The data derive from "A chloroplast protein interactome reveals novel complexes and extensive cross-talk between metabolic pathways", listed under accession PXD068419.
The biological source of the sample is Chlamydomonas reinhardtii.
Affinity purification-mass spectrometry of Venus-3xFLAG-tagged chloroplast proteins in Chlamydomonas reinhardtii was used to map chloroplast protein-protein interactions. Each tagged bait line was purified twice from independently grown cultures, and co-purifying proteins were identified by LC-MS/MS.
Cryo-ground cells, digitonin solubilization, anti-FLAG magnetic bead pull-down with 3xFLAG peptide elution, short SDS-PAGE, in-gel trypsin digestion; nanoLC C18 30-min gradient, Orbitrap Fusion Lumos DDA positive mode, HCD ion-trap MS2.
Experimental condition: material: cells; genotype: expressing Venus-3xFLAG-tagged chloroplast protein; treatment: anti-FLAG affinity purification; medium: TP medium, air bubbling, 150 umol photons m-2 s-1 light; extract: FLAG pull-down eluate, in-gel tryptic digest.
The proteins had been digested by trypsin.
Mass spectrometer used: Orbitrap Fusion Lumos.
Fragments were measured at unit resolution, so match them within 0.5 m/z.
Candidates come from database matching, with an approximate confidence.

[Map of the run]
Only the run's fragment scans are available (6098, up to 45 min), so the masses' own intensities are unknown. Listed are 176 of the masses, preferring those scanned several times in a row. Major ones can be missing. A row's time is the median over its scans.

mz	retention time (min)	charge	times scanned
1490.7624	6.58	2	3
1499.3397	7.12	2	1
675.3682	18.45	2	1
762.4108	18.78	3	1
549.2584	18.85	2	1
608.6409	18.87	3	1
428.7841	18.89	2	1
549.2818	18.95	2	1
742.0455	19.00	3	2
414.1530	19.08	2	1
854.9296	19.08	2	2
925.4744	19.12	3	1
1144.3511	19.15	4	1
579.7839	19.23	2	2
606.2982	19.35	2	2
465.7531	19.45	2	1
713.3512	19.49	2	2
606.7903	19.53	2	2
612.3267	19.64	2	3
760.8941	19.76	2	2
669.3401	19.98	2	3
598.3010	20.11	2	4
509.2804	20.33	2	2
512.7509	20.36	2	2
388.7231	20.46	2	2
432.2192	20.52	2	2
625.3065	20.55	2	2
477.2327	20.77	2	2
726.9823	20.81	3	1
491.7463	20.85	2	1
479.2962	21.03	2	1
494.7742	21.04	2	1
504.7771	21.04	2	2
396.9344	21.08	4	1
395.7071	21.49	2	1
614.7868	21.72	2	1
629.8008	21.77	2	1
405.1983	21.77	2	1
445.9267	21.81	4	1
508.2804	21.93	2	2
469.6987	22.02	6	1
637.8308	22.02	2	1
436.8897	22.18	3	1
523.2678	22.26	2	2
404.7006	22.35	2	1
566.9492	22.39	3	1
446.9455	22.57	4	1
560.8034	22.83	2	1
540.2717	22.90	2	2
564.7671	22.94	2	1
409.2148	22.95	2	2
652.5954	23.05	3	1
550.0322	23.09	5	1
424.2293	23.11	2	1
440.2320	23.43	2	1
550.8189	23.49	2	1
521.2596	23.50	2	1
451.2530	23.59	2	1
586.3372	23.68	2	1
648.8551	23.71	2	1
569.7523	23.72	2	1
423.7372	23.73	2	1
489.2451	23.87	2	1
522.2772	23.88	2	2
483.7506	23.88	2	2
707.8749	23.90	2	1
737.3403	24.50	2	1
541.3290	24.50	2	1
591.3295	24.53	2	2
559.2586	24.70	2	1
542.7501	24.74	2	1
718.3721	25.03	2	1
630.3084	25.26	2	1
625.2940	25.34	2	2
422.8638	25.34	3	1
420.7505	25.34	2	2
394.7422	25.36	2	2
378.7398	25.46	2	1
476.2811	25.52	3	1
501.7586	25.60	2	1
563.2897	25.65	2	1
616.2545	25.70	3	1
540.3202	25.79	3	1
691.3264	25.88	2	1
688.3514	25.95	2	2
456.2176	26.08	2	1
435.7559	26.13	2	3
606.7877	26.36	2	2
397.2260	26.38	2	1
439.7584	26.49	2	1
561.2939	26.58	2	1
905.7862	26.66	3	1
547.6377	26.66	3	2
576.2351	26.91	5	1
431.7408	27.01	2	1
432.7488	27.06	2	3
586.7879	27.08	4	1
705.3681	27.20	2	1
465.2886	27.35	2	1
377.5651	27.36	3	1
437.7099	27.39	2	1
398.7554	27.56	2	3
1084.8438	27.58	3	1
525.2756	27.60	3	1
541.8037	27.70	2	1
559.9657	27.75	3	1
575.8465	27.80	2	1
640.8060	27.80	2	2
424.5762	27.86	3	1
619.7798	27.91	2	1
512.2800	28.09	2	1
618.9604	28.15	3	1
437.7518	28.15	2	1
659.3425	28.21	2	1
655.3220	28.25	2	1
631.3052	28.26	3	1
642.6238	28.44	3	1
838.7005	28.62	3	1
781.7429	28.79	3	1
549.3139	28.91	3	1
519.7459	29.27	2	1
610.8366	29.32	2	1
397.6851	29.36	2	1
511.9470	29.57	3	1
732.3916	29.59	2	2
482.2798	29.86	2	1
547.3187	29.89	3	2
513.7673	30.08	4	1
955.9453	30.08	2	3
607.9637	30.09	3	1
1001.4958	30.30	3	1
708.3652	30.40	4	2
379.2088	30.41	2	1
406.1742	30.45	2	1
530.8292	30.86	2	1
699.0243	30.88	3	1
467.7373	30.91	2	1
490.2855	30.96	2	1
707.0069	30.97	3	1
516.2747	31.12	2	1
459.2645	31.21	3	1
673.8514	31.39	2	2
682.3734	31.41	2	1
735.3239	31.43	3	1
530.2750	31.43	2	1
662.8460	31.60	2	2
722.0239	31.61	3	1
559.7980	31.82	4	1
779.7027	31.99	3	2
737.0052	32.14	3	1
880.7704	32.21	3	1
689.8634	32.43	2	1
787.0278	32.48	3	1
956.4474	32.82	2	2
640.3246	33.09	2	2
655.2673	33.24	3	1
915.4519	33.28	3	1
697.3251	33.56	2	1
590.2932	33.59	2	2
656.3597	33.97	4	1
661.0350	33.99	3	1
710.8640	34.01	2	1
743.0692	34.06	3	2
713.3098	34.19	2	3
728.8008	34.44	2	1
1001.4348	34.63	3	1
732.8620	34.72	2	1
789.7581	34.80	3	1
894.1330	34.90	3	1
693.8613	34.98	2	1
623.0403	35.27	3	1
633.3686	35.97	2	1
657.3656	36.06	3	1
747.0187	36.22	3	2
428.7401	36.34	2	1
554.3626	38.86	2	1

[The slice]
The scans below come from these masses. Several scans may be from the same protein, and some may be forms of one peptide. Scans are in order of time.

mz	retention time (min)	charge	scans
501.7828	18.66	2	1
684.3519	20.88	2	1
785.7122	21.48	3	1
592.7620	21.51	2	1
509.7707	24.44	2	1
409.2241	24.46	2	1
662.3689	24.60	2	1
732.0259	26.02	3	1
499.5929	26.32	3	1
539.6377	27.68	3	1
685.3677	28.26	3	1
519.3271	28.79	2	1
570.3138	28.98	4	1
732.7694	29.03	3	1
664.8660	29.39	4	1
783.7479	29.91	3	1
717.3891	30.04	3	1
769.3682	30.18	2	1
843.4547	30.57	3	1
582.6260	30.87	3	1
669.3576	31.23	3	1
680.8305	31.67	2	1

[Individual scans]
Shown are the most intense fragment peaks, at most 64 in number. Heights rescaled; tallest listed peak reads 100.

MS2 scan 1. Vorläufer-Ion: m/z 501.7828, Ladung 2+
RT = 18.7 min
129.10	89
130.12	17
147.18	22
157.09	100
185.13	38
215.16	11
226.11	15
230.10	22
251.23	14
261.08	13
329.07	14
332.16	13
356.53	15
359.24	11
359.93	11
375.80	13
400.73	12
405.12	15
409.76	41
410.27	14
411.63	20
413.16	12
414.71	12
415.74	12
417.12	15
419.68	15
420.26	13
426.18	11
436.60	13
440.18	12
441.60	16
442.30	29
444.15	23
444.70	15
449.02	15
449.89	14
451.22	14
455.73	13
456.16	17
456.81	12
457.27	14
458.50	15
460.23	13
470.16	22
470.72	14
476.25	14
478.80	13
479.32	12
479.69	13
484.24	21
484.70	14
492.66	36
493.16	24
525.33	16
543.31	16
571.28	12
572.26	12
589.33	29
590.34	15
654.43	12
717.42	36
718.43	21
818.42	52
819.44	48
First choice: ALTKEQANK
Assignment confidence: near certain
Protein: Uncharacterized protein (CHLRE_14g617900v5, A8HNX3)
Peaks accounted for: 129.10 y1-H2O; 147.18 y1; 157.09 a2; 185.13 b2; 261.08 y2; 332.16 y3; 359.24 y6 2+; 409.76 y7 2+; 460.23 y4; 492.66 parent-H2O 2+; 525.33 b5-H2O; 543.31 b5; 571.28 y5-H2O; 572.26 y5-NH3; 589.33 y5; 590.34 y5 isotope; 717.42 y6; 718.43 y6 isotope; 818.42 y7

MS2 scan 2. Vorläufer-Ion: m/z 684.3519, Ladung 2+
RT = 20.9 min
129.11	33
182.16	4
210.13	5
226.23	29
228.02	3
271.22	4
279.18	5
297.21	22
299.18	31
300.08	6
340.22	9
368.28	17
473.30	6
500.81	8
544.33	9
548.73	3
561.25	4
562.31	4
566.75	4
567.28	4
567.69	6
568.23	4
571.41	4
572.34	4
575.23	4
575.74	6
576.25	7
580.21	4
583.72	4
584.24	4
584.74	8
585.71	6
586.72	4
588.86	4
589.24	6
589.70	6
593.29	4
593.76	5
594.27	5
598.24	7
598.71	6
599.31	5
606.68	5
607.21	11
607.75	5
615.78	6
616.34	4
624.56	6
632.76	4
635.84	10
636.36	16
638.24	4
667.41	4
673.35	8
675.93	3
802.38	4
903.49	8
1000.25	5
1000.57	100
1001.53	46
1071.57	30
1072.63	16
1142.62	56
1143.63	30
First choice: PKAAPTEEAGPSGR
Assignment confidence: near certain
Protein: Uncharacterized protein (CHLRE_08g368500v5, A8J450)
Peaks accounted for: 226.23 b2; 279.18 b3-H2O; 297.21 b3; 340.22 a4; 368.28 b4; 473.30 y5; 500.81 y10 2+; 544.33 y6; 635.84 y13 2+; 667.41 a7; 673.35 y7; 802.38 y8; 903.49 y9; 1000.57 y10; 1001.53 y10 isotope; 1071.57 y11; 1072.63 y11 isotope; 1142.62 y12; 1143.63 y12 isotope

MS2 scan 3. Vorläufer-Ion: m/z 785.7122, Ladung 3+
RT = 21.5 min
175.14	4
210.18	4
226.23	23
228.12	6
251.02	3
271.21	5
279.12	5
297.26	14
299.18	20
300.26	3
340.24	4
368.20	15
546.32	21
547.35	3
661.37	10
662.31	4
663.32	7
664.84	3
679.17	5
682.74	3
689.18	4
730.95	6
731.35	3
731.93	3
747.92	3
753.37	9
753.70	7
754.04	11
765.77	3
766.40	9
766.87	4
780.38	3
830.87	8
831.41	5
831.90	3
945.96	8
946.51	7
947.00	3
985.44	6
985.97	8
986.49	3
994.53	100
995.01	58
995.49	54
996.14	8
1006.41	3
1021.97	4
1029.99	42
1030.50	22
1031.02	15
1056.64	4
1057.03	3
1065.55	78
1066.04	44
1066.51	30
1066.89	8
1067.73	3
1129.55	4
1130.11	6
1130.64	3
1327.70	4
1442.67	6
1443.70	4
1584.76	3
Relative to scan 2, this peptide measures about 987.43 Da heavier. Recurring here: scan 2's b2, b3 and b4. Shifted by that mass, divided by the ion's charge: that scan's y10 2+ to 994.53 (y19 2+ here), y13 2+ to 1129.55 (y22 2+ here).
First choice: PKAAPTEEAGPSGRTEDDTAQAR
Assignment confidence: near certain
Protein: Uncharacterized protein (CHLRE_08g368500v5, A8J450)
Peaks accounted for: 175.14 y1; 226.23 b2; 228.12 y2-H2O; 279.12 b3-H2O; 297.26 b3; 340.24 a4; 368.20 b4; 546.32 y5; 547.35 y5 isotope; 661.37 y6; 662.31 y6 isotope; 730.95 y14 2+; 753.37 y22 3+; 766.40 y15 2+; 830.87 y16 2+; 945.96 y18 2+; 985.44 y19-H2O 2+; 994.53 y19 2+; 1006.41 y9; 1029.99 y20 2+; 1056.64 y21-H2O 2+; 1065.55 y21 2+; 1129.55 y22 2+; 1442.67 y14-H2O

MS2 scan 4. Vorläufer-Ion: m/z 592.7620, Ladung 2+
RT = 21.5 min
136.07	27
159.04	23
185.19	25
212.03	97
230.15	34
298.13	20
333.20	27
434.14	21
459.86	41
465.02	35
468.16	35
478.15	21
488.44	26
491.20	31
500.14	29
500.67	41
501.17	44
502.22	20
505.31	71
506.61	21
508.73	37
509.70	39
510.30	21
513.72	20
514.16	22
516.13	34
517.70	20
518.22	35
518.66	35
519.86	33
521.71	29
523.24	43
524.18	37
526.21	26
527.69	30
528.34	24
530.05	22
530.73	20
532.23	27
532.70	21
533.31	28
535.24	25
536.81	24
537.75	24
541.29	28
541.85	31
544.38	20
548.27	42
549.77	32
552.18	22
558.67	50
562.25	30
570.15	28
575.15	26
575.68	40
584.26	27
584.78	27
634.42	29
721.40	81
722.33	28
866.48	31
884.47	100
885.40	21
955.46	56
First choice: ASAAYSEGDASR
Assignment confidence: near certain
Protein: Nuclease associated modular domain-containing protein (CHLRE_12g516333v5, A0A2K3D3R7)
Peaks accounted for: 136.07 Y immonium; 159.04 b2; 230.15 b3; 333.20 y3; 505.31 y5; 513.72 y10 2+; 533.31 b6-H2O; 634.42 y6; 721.40 y7; 722.33 y7 isotope; 884.47 y8; 885.40 y8 isotope; 955.46 y9

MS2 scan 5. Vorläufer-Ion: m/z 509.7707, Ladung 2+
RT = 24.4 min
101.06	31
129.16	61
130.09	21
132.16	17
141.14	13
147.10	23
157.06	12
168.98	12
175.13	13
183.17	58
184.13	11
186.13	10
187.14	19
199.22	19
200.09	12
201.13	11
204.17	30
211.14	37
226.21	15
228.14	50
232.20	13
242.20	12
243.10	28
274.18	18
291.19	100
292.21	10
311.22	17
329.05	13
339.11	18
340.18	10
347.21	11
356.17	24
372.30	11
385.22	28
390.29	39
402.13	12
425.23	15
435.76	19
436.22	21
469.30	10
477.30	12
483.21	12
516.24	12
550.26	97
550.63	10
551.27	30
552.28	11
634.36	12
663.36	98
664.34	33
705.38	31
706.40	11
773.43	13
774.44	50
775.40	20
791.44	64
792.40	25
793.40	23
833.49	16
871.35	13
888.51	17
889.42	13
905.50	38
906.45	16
First choice: LNQLC(+57.02)VSGK
Assignment confidence: near certain
Protein: Pherophorin-C3 protein (CHLRE_06g278162v5, Q3HTK4)
Peaks accounted for: 129.16 y1-H2O; 147.10 y1; 186.13 y2-H2O; 187.14 y2-NH3; 204.17 y2; 211.14 b2-NH3; 228.14 b2; 274.18 y3-NH3; 291.19 y3; 339.11 b3-NH3; 356.17 b3; 390.29 y4; 469.30 b4; 550.26 y5; 663.36 y6; 664.34 y6 isotope; 773.43 y7-H2O; 774.44 y7-NH3; 775.40 y7-NH3 isotope; 791.44 y7; 792.40 y7 isotope; 905.50 y8; 906.45 y8 isotope

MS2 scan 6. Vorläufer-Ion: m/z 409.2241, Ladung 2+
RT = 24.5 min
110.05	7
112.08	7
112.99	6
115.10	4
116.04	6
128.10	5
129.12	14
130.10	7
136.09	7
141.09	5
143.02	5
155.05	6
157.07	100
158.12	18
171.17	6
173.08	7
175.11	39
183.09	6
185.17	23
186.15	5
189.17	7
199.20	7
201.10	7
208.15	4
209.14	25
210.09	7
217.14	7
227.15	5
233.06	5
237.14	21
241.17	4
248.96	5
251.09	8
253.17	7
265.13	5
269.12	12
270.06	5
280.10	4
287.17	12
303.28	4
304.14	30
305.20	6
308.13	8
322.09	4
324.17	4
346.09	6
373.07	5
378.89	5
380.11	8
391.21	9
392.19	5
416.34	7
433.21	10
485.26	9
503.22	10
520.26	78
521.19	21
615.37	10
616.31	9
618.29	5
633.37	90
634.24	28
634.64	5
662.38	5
First choice: ALLSEER
Assignment confidence: near certain
Protein: Uncharacterized protein (CHLRE_12g494750v5, A8JDN4)
Peaks accounted for: 157.07 a2; 175.11 y1; 185.17 b2; 287.17 y2-NH3; 304.14 y2; 433.21 y3; 503.22 y4-NH3; 520.26 y4; 521.19 y4 isotope; 615.37 y5-H2O or a6; 633.37 y5; 634.24 y5 isotope

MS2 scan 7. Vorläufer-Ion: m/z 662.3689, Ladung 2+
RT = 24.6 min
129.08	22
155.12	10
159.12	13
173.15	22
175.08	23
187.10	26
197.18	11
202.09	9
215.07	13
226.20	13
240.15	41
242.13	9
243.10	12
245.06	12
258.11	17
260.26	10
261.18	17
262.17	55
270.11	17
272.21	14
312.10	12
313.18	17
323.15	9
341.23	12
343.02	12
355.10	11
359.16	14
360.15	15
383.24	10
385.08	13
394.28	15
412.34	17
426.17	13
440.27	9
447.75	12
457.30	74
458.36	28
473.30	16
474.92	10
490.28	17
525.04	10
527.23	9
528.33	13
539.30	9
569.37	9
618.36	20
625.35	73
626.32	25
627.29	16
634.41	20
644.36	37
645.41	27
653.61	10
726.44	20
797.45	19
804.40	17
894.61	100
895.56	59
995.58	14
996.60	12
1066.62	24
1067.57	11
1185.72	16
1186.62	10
First choice: ASVATPATPAPVNK
Assignment confidence: near certain
Protein: NusG-like N-terminal domain-containing protein (CHLRE_06g284550v5, A0A2K3DPV0)
Peaks accounted for: 129.08 y1-H2O; 159.12 b2; 240.15 b3-H2O; 243.10 y2-H2O; 258.11 b3; 261.18 y2; 360.15 y3; 440.27 y4-NH3; 447.75 y9 2+; 457.30 y4; 458.36 y4 isotope; 527.23 b6; 528.33 y5; 625.35 y6; 626.32 y6 isotope; 653.61 parent-H2O 2+; 726.44 y7; 797.45 y8; 894.61 y9; 895.56 y9 isotope; 995.58 y10; 1066.62 y11; 1067.57 y11 isotope

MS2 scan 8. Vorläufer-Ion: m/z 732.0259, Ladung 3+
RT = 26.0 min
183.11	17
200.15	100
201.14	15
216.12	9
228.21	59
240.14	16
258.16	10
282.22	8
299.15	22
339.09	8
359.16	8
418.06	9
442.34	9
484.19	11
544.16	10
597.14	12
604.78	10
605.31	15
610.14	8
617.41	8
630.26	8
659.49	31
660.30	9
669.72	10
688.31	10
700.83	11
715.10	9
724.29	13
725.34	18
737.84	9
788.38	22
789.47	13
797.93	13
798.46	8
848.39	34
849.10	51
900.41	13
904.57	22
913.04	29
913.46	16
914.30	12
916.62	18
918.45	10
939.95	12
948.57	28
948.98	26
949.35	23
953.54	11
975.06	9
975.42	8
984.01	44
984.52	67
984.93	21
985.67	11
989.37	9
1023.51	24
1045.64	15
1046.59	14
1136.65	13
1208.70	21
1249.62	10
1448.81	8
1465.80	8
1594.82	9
First choice: NLAAETEQEYEKEKLNER
Assignment confidence: near certain
Protein: Uncharacterized protein (CHLRE_07g339150v5, A8ITH8)
Peaks accounted for: 200.15 a2; 228.21 b2; 282.22 b3-NH3; 299.15 b3; 605.31 y9 2+; 659.49 y5; 660.30 y5 isotope; 669.72 y10 2+; 788.38 y6; 789.47 y6 isotope; 797.93 y12 2+; 848.39 y13 2+; 913.04 y14 2+; 916.62 y7; 948.57 y15 2+; 975.06 y16-H2O 2+; 984.01 y16 2+; 1045.64 y8; 1208.70 y9; 1448.81 y11-NH3; 1465.80 y11; 1594.82 y12

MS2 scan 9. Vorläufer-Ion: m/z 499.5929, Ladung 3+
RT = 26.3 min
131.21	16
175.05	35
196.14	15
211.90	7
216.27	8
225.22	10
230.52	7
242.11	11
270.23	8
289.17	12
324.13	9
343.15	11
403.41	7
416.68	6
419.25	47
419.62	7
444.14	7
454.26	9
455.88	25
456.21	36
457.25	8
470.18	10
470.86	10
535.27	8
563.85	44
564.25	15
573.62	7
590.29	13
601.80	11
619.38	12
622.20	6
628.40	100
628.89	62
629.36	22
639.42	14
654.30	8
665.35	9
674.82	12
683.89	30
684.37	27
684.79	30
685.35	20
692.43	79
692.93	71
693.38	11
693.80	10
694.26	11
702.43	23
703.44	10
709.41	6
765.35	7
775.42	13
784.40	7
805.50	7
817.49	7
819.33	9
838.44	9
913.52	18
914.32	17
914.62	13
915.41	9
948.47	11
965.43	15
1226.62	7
First choice: IQEGRPNPADLMR
Assignment confidence: near certain
Protein: Carbamoyl phosphate synthase arginine-specific large chain, chloroplastic (CHLRE_08g358580v5, A0A2K3DGA4)
Peaks accounted for: 175.05 y1; 225.22 b2-NH3; 242.11 b2; 289.17 y2-NH3; 419.25 y3; 535.27 y9 2+; 563.85 y10 2+; 619.38 y11-H2O 2+; 628.40 y11 2+; 692.43 y12 2+; 702.43 y6; 703.44 y6 isotope; 913.52 y8

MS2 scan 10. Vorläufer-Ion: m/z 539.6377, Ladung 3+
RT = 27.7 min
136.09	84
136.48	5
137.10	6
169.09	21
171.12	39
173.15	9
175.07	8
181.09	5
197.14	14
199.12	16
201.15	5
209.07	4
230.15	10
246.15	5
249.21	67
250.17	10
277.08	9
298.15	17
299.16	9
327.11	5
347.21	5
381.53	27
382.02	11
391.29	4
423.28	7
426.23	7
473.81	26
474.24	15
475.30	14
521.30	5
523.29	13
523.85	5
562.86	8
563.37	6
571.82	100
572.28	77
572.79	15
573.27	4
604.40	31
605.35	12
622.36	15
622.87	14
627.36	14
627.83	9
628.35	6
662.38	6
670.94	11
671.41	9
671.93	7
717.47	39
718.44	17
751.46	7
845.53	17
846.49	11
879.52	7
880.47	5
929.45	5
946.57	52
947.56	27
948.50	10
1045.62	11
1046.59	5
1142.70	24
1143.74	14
First choice: YLPTPVTKIEQTAR
Assignment confidence: near certain
Protein: Small ribosomal subunit protein uS2c (rps2, A0A218N8X3)
Peaks accounted for: 136.09 Y immonium; 175.07 y1; 246.15 y2; 249.21 a2; 347.21 y3; 423.28 y7 2+; 473.81 y8 2+; 475.30 y4 or b4; 523.29 y9 2+; 562.86 b10-H2O 2+ or y10-H2O 2+; 571.82 y10 2+ or b10 2+; 604.40 y5; 605.35 y5 isotope; 622.36 y11 2+; 670.94 y12 2+; 671.41 b6; 717.47 y6; 718.44 y6 isotope; 845.53 y7; 846.49 y7 isotope; 946.57 y8; 947.56 y8 isotope; 1045.62 y9; 1046.59 y9 isotope; 1142.70 y10 or b10

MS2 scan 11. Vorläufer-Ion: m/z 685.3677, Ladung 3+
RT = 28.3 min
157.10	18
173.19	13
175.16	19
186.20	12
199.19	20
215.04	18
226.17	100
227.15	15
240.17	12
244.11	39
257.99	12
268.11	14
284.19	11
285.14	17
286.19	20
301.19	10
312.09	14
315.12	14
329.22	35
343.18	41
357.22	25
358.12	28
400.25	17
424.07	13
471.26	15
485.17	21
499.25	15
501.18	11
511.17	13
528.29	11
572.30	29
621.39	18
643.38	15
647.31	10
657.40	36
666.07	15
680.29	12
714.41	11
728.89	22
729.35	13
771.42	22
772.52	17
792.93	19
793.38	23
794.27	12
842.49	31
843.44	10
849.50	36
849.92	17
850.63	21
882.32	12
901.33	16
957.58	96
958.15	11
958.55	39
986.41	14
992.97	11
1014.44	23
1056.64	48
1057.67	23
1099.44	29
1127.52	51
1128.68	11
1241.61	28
First choice: ATAIIEDVNAVDAGATAKPAR
Assignment confidence: near certain
Protein: NusG-like N-terminal domain-containing protein (CHLRE_06g284550v5, A0A2K3DPV0)
Peaks accounted for: 157.10 y1-H2O; 173.19 b2; 175.16 y1; 226.17 b3-H2O; 244.11 b3; 329.22 a4; 343.18 y3; 357.22 b4; 471.26 y4; 621.39 y13 2+; 643.38 y6; 714.41 y7; 771.42 y8; 793.38 y16 2+; 842.49 y9; 843.44 y9 isotope; 849.50 y17 2+; 957.58 y10; 1056.64 y11; 1057.67 y11 isotope; 1127.52 y12; 1128.68 y12 isotope; 1241.61 y13

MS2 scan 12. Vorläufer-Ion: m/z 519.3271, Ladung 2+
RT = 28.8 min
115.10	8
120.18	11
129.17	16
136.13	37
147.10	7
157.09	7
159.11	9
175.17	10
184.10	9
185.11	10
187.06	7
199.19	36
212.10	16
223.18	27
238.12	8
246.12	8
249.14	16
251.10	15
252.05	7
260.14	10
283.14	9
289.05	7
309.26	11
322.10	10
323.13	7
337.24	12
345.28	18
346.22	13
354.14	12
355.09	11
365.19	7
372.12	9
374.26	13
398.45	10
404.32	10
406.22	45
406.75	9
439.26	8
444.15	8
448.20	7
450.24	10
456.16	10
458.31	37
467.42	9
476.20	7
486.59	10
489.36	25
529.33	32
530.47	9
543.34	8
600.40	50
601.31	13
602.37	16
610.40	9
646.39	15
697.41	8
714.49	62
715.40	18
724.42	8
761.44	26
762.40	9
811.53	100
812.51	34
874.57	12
First choice: LLPNAALVAR
Assignment confidence: near certain
Protein: Peptidase C1A papain C-terminal domain-containing protein (CHLRE_17g697300v5, A0A2K3CNP0)
Peaks accounted for: 157.09 y1-H2O; 175.17 y1; 199.19 a2; 246.12 y2; 345.28 y3; 406.22 y8 2+; 458.31 y4; 529.33 y5; 530.47 y5 isotope; 600.40 y6; 601.31 y6 isotope; 697.41 y7-NH3; 714.49 y7; 715.40 y7 isotope; 811.53 y8; 812.51 y8 isotope

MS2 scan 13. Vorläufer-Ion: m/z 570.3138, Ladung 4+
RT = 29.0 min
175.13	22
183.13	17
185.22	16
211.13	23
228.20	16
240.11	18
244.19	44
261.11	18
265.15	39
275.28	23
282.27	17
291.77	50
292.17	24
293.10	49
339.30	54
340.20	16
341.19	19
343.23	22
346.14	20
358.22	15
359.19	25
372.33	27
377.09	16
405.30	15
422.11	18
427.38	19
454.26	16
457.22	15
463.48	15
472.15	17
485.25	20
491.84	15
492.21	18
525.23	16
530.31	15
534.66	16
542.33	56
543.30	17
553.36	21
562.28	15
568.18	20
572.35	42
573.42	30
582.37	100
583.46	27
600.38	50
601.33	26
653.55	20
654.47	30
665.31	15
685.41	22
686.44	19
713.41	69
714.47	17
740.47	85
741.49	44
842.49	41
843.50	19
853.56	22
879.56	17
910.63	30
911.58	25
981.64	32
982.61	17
First choice: KITEAGIEYEYAGLSAPIKPK
Assignment confidence: near certain
Protein: Uncharacterized protein (CHLRE_08g368500v5, A8J450)
Peaks accounted for: 244.19 y2; 291.77 y5 2+; 343.23 b3; 372.33 y3; 427.38 y8 2+; 454.26 b4-H2O; 485.25 y4; 572.35 a6 or y11 2+; 582.37 y5; 583.46 y5 isotope; 600.38 b6; 601.33 b6 isotope; 653.55 y6; 713.41 b7 or b13 2+; 740.47 y7; 741.49 y7 isotope; 842.49 b8; 843.50 b8 isotope; 853.56 y8; 910.63 y9; 981.64 y10; 982.61 y10 isotope

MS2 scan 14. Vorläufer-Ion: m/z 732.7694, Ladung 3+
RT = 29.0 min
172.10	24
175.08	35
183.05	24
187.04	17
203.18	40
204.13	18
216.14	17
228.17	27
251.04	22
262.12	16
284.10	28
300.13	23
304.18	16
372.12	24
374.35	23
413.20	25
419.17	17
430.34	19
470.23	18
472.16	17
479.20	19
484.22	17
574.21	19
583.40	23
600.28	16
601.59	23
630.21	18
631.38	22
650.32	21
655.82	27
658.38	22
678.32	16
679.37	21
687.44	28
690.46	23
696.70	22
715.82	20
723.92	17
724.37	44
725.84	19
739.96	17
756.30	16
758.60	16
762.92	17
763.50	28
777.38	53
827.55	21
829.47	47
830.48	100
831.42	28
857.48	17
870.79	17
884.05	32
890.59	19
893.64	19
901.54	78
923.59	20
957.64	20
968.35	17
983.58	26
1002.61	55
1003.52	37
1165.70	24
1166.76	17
First choice: MVSIIKGQGLVIKNNNLNLK
Assignment confidence: very likely
Protein: Small ribosomal subunit protein uS2c (rps2, A0A218N8X3)
Peaks accounted for: 203.18 a2; 300.13 b3-H2O; 374.35 y3; 413.20 b4-H2O; 583.40 y5-H2O; 762.92 y14 2+; 829.47 y7; 857.48 b8; 957.64 y8; 983.58 y18 2+

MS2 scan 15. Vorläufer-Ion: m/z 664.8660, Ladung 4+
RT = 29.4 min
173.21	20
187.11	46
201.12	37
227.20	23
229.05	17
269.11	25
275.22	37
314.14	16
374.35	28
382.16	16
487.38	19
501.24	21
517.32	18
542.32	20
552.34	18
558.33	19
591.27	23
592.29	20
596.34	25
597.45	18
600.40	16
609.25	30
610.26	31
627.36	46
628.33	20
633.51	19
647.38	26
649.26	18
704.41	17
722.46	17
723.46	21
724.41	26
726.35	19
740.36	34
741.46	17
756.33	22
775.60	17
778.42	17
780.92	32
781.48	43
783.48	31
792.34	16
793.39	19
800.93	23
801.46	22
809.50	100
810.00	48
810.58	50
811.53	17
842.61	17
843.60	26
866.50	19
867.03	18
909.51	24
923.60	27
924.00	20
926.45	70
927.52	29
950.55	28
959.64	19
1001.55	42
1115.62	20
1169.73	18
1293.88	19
First choice: LGPNSTGIADLGNNYNNVNKLIVKK
Assignment confidence: near certain
Protein: Small ribosomal subunit protein uS2c (rps2, A0A218N8X3)
Peaks accounted for: 275.22 y2; 374.35 y3; 382.16 b4; 487.38 y4; 542.32 a6; 552.34 b6-H2O; 600.40 y5; 609.25 b7-H2O; 627.36 b7; 628.33 b7 isotope; 722.46 b8-H2O; 740.36 b8; 741.46 b8 isotope; 780.92 y13 2+; 783.48 a9; 792.34 b16-H2O 2+; 793.39 b9-H2O; 801.46 b16 2+; 809.50 y14 2+; 842.61 y7; 909.51 b10-NH3; 924.00 y16 2+; 926.45 b10; 927.52 b10 isotope; 1169.73 y10

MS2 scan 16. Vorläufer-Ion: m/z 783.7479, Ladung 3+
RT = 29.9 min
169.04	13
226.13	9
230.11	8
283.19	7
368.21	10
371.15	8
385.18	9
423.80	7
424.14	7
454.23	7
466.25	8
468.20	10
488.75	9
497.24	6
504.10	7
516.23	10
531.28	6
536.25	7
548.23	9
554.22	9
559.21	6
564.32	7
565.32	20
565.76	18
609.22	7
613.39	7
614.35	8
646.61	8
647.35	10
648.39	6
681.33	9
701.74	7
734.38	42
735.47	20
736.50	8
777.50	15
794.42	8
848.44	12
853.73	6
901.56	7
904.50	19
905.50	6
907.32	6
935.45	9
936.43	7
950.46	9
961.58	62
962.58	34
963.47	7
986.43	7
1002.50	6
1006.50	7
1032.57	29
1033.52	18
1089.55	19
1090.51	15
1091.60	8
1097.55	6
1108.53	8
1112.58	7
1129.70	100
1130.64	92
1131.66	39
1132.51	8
First choice: ISKGLDYSAATLPAGGLSVC(+57.02)VNR
Assignment confidence: near certain
Protein: Pherophorin-C3 protein (CHLRE_06g278162v5, Q3HTK4)
Peaks accounted for: 368.21 b4-H2O; 371.15 y3-NH3; 468.20 b9 2+; 531.28 y4-NH3; 548.23 y4; 554.22 b11 2+; 565.32 y11 2+; 614.35 b6; 647.35 y5; 734.38 y6; 735.47 y6 isotope; 777.50 b7; 901.56 b19 2+; 904.50 y8; 905.50 y8 isotope; 935.45 b9; 961.58 y9; 962.58 y9 isotope; 1006.50 b10; 1032.57 y10; 1033.52 y10 isotope; 1089.55 b11-H2O; 1090.51 b11-H2O isotope; 1112.58 y11-NH3; 1129.70 y11

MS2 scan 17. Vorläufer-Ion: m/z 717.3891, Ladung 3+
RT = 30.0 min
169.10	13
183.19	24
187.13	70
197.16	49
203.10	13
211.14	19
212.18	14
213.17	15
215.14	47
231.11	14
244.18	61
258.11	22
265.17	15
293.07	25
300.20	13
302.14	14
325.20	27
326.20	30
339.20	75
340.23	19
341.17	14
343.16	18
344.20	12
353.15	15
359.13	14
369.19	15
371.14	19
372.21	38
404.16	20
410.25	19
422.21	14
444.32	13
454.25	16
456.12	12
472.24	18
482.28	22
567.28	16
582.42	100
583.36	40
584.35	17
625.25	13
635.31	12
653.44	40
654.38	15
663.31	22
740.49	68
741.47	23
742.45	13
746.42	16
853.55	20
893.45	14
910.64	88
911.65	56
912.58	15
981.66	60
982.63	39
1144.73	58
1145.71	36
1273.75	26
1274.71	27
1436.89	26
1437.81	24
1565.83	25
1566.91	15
Against scan 13, this peptide measures about 128.08 Da lighter. Shared peaks include that scan's y2, y3, y5, y6, y7, y8, y9 and y10. Moved by the same mass: scan 13's b3 to 215.14 (b2 here), b6 to 472.24 (b5 here).
First choice: ITEAGIEYEYAGLSAPIKPK
Assignment confidence: very likely
Protein: Uncharacterized protein (CHLRE_08g368500v5, A8J450)
Peaks accounted for: 187.13 a2; 197.16 b2-H2O; 215.14 b2; 244.18 y2; 326.20 b3-H2O; 372.21 y3; 454.25 b5-H2O; 472.24 b5; 482.28 y10-H2O 2+; 567.28 b6-H2O; 582.42 y5; 583.36 y5 isotope; 653.44 y6; 654.38 y6 isotope; 740.49 y7; 741.47 y7 isotope; 853.55 y8; 910.64 y9; 911.65 y9 isotope; 981.66 y10; 982.63 y10 isotope; 1144.73 y11; 1145.71 y11 isotope; 1273.75 y12; 1436.89 y13; 1437.81 y13 isotope; 1565.83 y14; 1566.91 y14 isotope

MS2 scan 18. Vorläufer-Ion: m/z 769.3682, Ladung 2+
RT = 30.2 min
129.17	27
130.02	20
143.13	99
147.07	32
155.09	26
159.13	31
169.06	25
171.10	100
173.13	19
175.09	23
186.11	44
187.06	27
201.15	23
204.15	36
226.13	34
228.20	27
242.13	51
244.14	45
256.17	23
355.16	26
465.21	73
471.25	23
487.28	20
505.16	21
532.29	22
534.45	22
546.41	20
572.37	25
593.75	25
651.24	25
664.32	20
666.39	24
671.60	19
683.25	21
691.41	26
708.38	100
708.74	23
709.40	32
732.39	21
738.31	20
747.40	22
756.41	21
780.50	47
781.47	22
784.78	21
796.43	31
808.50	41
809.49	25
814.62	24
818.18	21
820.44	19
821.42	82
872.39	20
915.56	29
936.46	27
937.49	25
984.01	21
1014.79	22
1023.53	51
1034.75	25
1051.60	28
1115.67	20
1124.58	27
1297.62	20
First choice: VAAGDTSDIGWNFGK
Assignment confidence: near certain
Protein: Glutathione peroxidase 1, mitochondrial (GPX, P83564)
Peaks accounted for: 129.17 y1-H2O; 143.13 a2; 147.07 y1; 159.13 W immonium; 171.10 b2; 186.11 y2-H2O; 204.15 y2; 242.13 b3; 465.21 y4; 487.28 a6; 651.24 y5; 691.41 y6-NH3; 708.38 y6; 821.42 y7; 936.46 y8; 1023.53 y9; 1124.58 y10

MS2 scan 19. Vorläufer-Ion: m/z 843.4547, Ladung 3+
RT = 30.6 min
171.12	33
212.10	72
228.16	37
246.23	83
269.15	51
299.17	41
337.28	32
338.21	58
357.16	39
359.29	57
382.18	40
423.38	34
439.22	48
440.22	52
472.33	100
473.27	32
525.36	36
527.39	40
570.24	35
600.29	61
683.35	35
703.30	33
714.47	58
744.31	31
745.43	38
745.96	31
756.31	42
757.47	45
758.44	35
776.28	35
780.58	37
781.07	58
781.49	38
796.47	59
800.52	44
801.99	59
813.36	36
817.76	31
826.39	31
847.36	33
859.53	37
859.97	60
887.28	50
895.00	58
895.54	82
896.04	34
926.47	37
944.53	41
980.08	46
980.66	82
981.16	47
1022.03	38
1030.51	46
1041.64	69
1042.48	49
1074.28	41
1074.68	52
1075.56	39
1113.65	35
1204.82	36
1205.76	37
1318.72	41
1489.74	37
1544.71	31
Relative to scan 15, this peptide measures about 128.09 Da lighter. Shared peaks include that scan's b4 and b10. Shifted by that mass: that scan's y3 to 246.23 (y2 here), y4 to 359.29 (y3 here), y5 to 472.33 (y4 here), y7 to 714.47 (y6 here), y10 to 1041.64 (y9 here).
First choice: LGPNSTGIADLGNNYNNVNKLIVK
Assignment confidence: near certain
Protein: Small ribosomal subunit protein uS2c (rps2, A0A218N8X3)
Peaks accounted for: 171.12 b2; 228.16 y2-H2O; 246.23 y2; 359.29 y3; 382.18 b4; 472.33 y4; 473.27 y4 isotope; 570.24 b6; 600.29 y5; 714.47 y6; 744.31 b15 2+; 745.43 y13 2+; 801.99 y14 2+; 859.53 y15 2+; 895.00 y16 2+; 926.47 b10; 980.08 y18 2+; 1030.51 y19 2+; 1041.64 y9; 1042.48 y9 isotope; 1074.28 y20 2+; 1204.82 y10; 1318.72 y11; 1489.74 y13

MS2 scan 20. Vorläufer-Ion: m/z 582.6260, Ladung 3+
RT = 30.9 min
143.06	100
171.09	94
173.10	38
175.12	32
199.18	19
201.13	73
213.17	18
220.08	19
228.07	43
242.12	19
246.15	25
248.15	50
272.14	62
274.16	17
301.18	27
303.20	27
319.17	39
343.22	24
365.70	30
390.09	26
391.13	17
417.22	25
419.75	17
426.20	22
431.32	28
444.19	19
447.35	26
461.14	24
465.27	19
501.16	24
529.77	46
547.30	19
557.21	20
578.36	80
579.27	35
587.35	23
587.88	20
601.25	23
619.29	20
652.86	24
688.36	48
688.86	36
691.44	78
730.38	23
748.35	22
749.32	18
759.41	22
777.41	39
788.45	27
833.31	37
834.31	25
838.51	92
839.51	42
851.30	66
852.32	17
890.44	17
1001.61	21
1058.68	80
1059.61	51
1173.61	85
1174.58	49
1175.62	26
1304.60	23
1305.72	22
First choice: VAAEAMDGYFIFKQR
Assignment confidence: near certain
Protein: Uncharacterized protein (CHLRE_08g368500v5, A8J450)
Peaks accounted for: 143.06 a2; 171.09 b2; 175.12 y1; 242.12 b3; 303.20 y2; 343.22 a4; 419.75 y6 2+; 431.32 y3; 501.16 y7 2+; 529.77 y8 2+; 578.36 y4; 579.27 y4 isotope; 587.35 y9 2+; 652.86 y10 2+; 688.36 b7 or y11 2+; 691.44 y5; 777.41 b14-H2O 2+; 788.45 y13 2+; 838.51 y6; 839.51 y6 isotope; 1001.61 y7; 1058.68 y8; 1059.61 y8 isotope; 1173.61 y9; 1174.58 y9 isotope; 1304.60 y10; 1305.72 y10 isotope

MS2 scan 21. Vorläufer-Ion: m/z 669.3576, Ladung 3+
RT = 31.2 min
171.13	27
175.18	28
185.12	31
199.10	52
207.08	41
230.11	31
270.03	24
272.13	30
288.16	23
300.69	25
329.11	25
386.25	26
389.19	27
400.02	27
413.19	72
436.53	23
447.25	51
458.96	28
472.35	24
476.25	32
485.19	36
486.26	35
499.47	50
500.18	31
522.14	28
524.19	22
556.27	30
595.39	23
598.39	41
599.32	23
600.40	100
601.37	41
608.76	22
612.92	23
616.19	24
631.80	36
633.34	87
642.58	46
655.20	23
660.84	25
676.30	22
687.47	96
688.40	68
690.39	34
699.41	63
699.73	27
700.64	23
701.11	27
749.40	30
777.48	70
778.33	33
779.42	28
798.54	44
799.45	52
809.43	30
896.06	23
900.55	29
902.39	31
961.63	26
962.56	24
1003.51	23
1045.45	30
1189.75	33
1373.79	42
First choice: TPASFEPSIDYVVTKVPR
Assignment confidence: near certain
Protein: Carbamoyl phosphate synthase arginine-specific large chain, chloroplastic (CHLRE_08g358580v5, A0A2K3DGA4)
Peaks accounted for: 171.13 a2; 175.18 y1; 199.10 b2; 270.03 b3; 272.13 y2; 300.69 y5 2+; 400.02 y7 2+; 458.96 y12 3+; 499.47 y4; 595.39 y10 2+; 600.40 y5; 601.37 y5 isotope; 633.34 b6; 687.47 y12 2+; 699.41 y6; 798.54 y7; 809.43 b15-H2O 2+; 961.63 y8; 1045.45 b10; 1189.75 y10; 1373.79 y12

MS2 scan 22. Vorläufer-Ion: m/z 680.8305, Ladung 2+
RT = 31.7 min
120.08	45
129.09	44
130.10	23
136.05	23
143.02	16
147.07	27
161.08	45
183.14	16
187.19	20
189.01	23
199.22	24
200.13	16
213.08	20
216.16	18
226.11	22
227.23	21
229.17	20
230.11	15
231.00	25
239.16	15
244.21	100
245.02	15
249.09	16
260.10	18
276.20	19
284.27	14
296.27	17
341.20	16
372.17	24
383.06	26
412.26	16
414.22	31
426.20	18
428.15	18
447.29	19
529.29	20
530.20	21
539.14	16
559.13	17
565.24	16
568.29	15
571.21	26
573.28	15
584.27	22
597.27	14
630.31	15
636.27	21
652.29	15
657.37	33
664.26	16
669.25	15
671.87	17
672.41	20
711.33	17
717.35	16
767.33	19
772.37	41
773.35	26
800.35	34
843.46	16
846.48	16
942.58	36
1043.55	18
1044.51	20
First choice: GMETGLDGWGLPK
Assignment confidence: near certain
Protein: Carbamoyl phosphate synthase arginine-specific large chain, chloroplastic (CHLRE_08g358580v5, A0A2K3DGA4)
Peaks accounted for: 129.09 y1-H2O; 147.07 y1; 161.08 a2; 189.01 b2; 226.11 y2-H2O; 244.21 y2; 414.22 y4; 571.21 b6-H2O; 652.29 y12 2+; 657.37 y6; 671.87 parent-H2O 2+; 772.37 y7; 773.35 y7 isotope; 942.58 y9; 1043.55 y10

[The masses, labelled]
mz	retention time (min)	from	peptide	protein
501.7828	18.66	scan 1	ALTKEQANK	Uncharacterized protein (A8HNX3)
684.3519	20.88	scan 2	PKAAPTEEAGPSGR	Uncharacterized protein (A8J450)
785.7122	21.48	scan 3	PKAAPTEEAGPSGRTEDDTAQAR	Uncharacterized protein (A8J450)
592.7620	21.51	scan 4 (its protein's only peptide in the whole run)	ASAAYSEGDASR	Nuclease associated modular domain-containing protein (A0A2K3D3R7) (rests on one peptide)
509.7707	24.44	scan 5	LNQLC(+57.02)VSGK	Pherophorin-C3 protein (Q3HTK4)
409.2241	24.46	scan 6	ALLSEER	Uncharacterized protein (A8JDN4)
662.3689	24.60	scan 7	ASVATPATPAPVNK	NusG-like N-terminal domain-containing protein (A0A2K3DPV0)
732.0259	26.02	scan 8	NLAAETEQEYEKEKLNER	Uncharacterized protein (A8ITH8)
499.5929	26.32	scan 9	IQEGRPNPADLMR	Carbamoyl phosphate synthase arginine-specific large chain, chloroplastic (A0A2K3DGA4)
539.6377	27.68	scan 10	YLPTPVTKIEQTAR	rps2
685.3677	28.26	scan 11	ATAIIEDVNAVDAGATAKPAR	NusG-like N-terminal domain-containing protein (A0A2K3DPV0)
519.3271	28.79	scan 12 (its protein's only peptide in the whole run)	LLPNAALVAR	Peptidase C1A papain C-terminal domain-containing protein (A0A2K3CNP0) (rests on one peptide)
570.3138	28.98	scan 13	KITEAGIEYEYAGLSAPIKPK	Uncharacterized protein (A8J450)
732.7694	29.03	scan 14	MVSIIKGQGLVIKNNNLNLK	rps2
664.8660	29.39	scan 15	LGPNSTGIADLGNNYNNVNKLIVKK	rps2
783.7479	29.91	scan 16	ISKGLDYSAATLPAGGLSVC(+57.02)VNR	Pherophorin-C3 protein (Q3HTK4)
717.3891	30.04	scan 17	ITEAGIEYEYAGLSAPIKPK	Uncharacterized protein (A8J450)
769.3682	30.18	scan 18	VAAGDTSDIGWNFGK	GPX
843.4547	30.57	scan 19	LGPNSTGIADLGNNYNNVNKLIVK	rps2
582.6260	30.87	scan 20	VAAEAMDGYFIFKQR	Uncharacterized protein (A8J450)
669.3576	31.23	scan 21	TPASFEPSIDYVVTKVPR	Carbamoyl phosphate synthase arginine-specific large chain, chloroplastic (A0A2K3DGA4)
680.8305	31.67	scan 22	GMETGLDGWGLPK	Carbamoyl phosphate synthase arginine-specific large chain, chloroplastic (A0A2K3DGA4)

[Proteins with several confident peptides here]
- Scans 2, 3, 13, 17 and 20: 5 peptides of Uncharacterized protein (CHLRE_08g368500v5, A8J450). These scans cover residues 2-24, 80-94 and 156-176 of its 181 residues.
- Scans 5 and 16: 2 peptides of Pherophorin-C3 protein (CHLRE_06g278162v5, Q3HTK4). These scans cover residues 142-164 and 411-419 of its 443 residues.
- Scans 7 and 11: 2 peptides of NusG-like N-terminal domain-containing protein (CHLRE_06g284550v5, A0A2K3DPV0). These scans cover residues 21-41 and 691-704 of its 1093 residues.
- Scans 9, 21 and 22: 3 peptides of Carbamoyl phosphate synthase arginine-specific large chain, chloroplastic (CHLRE_08g358580v5, A0A2K3DGA4). These scans cover residues 424-441, 481-493 and 1086-1098 of its 1177 residues.
- Scans 10, 14, 15 and 19: 4 peptides of Small ribosomal subunit protein uS2c (rps2, A0A218N8X3). These scans cover residues 118-142, 628-647 and 756-769 of its 910 residues.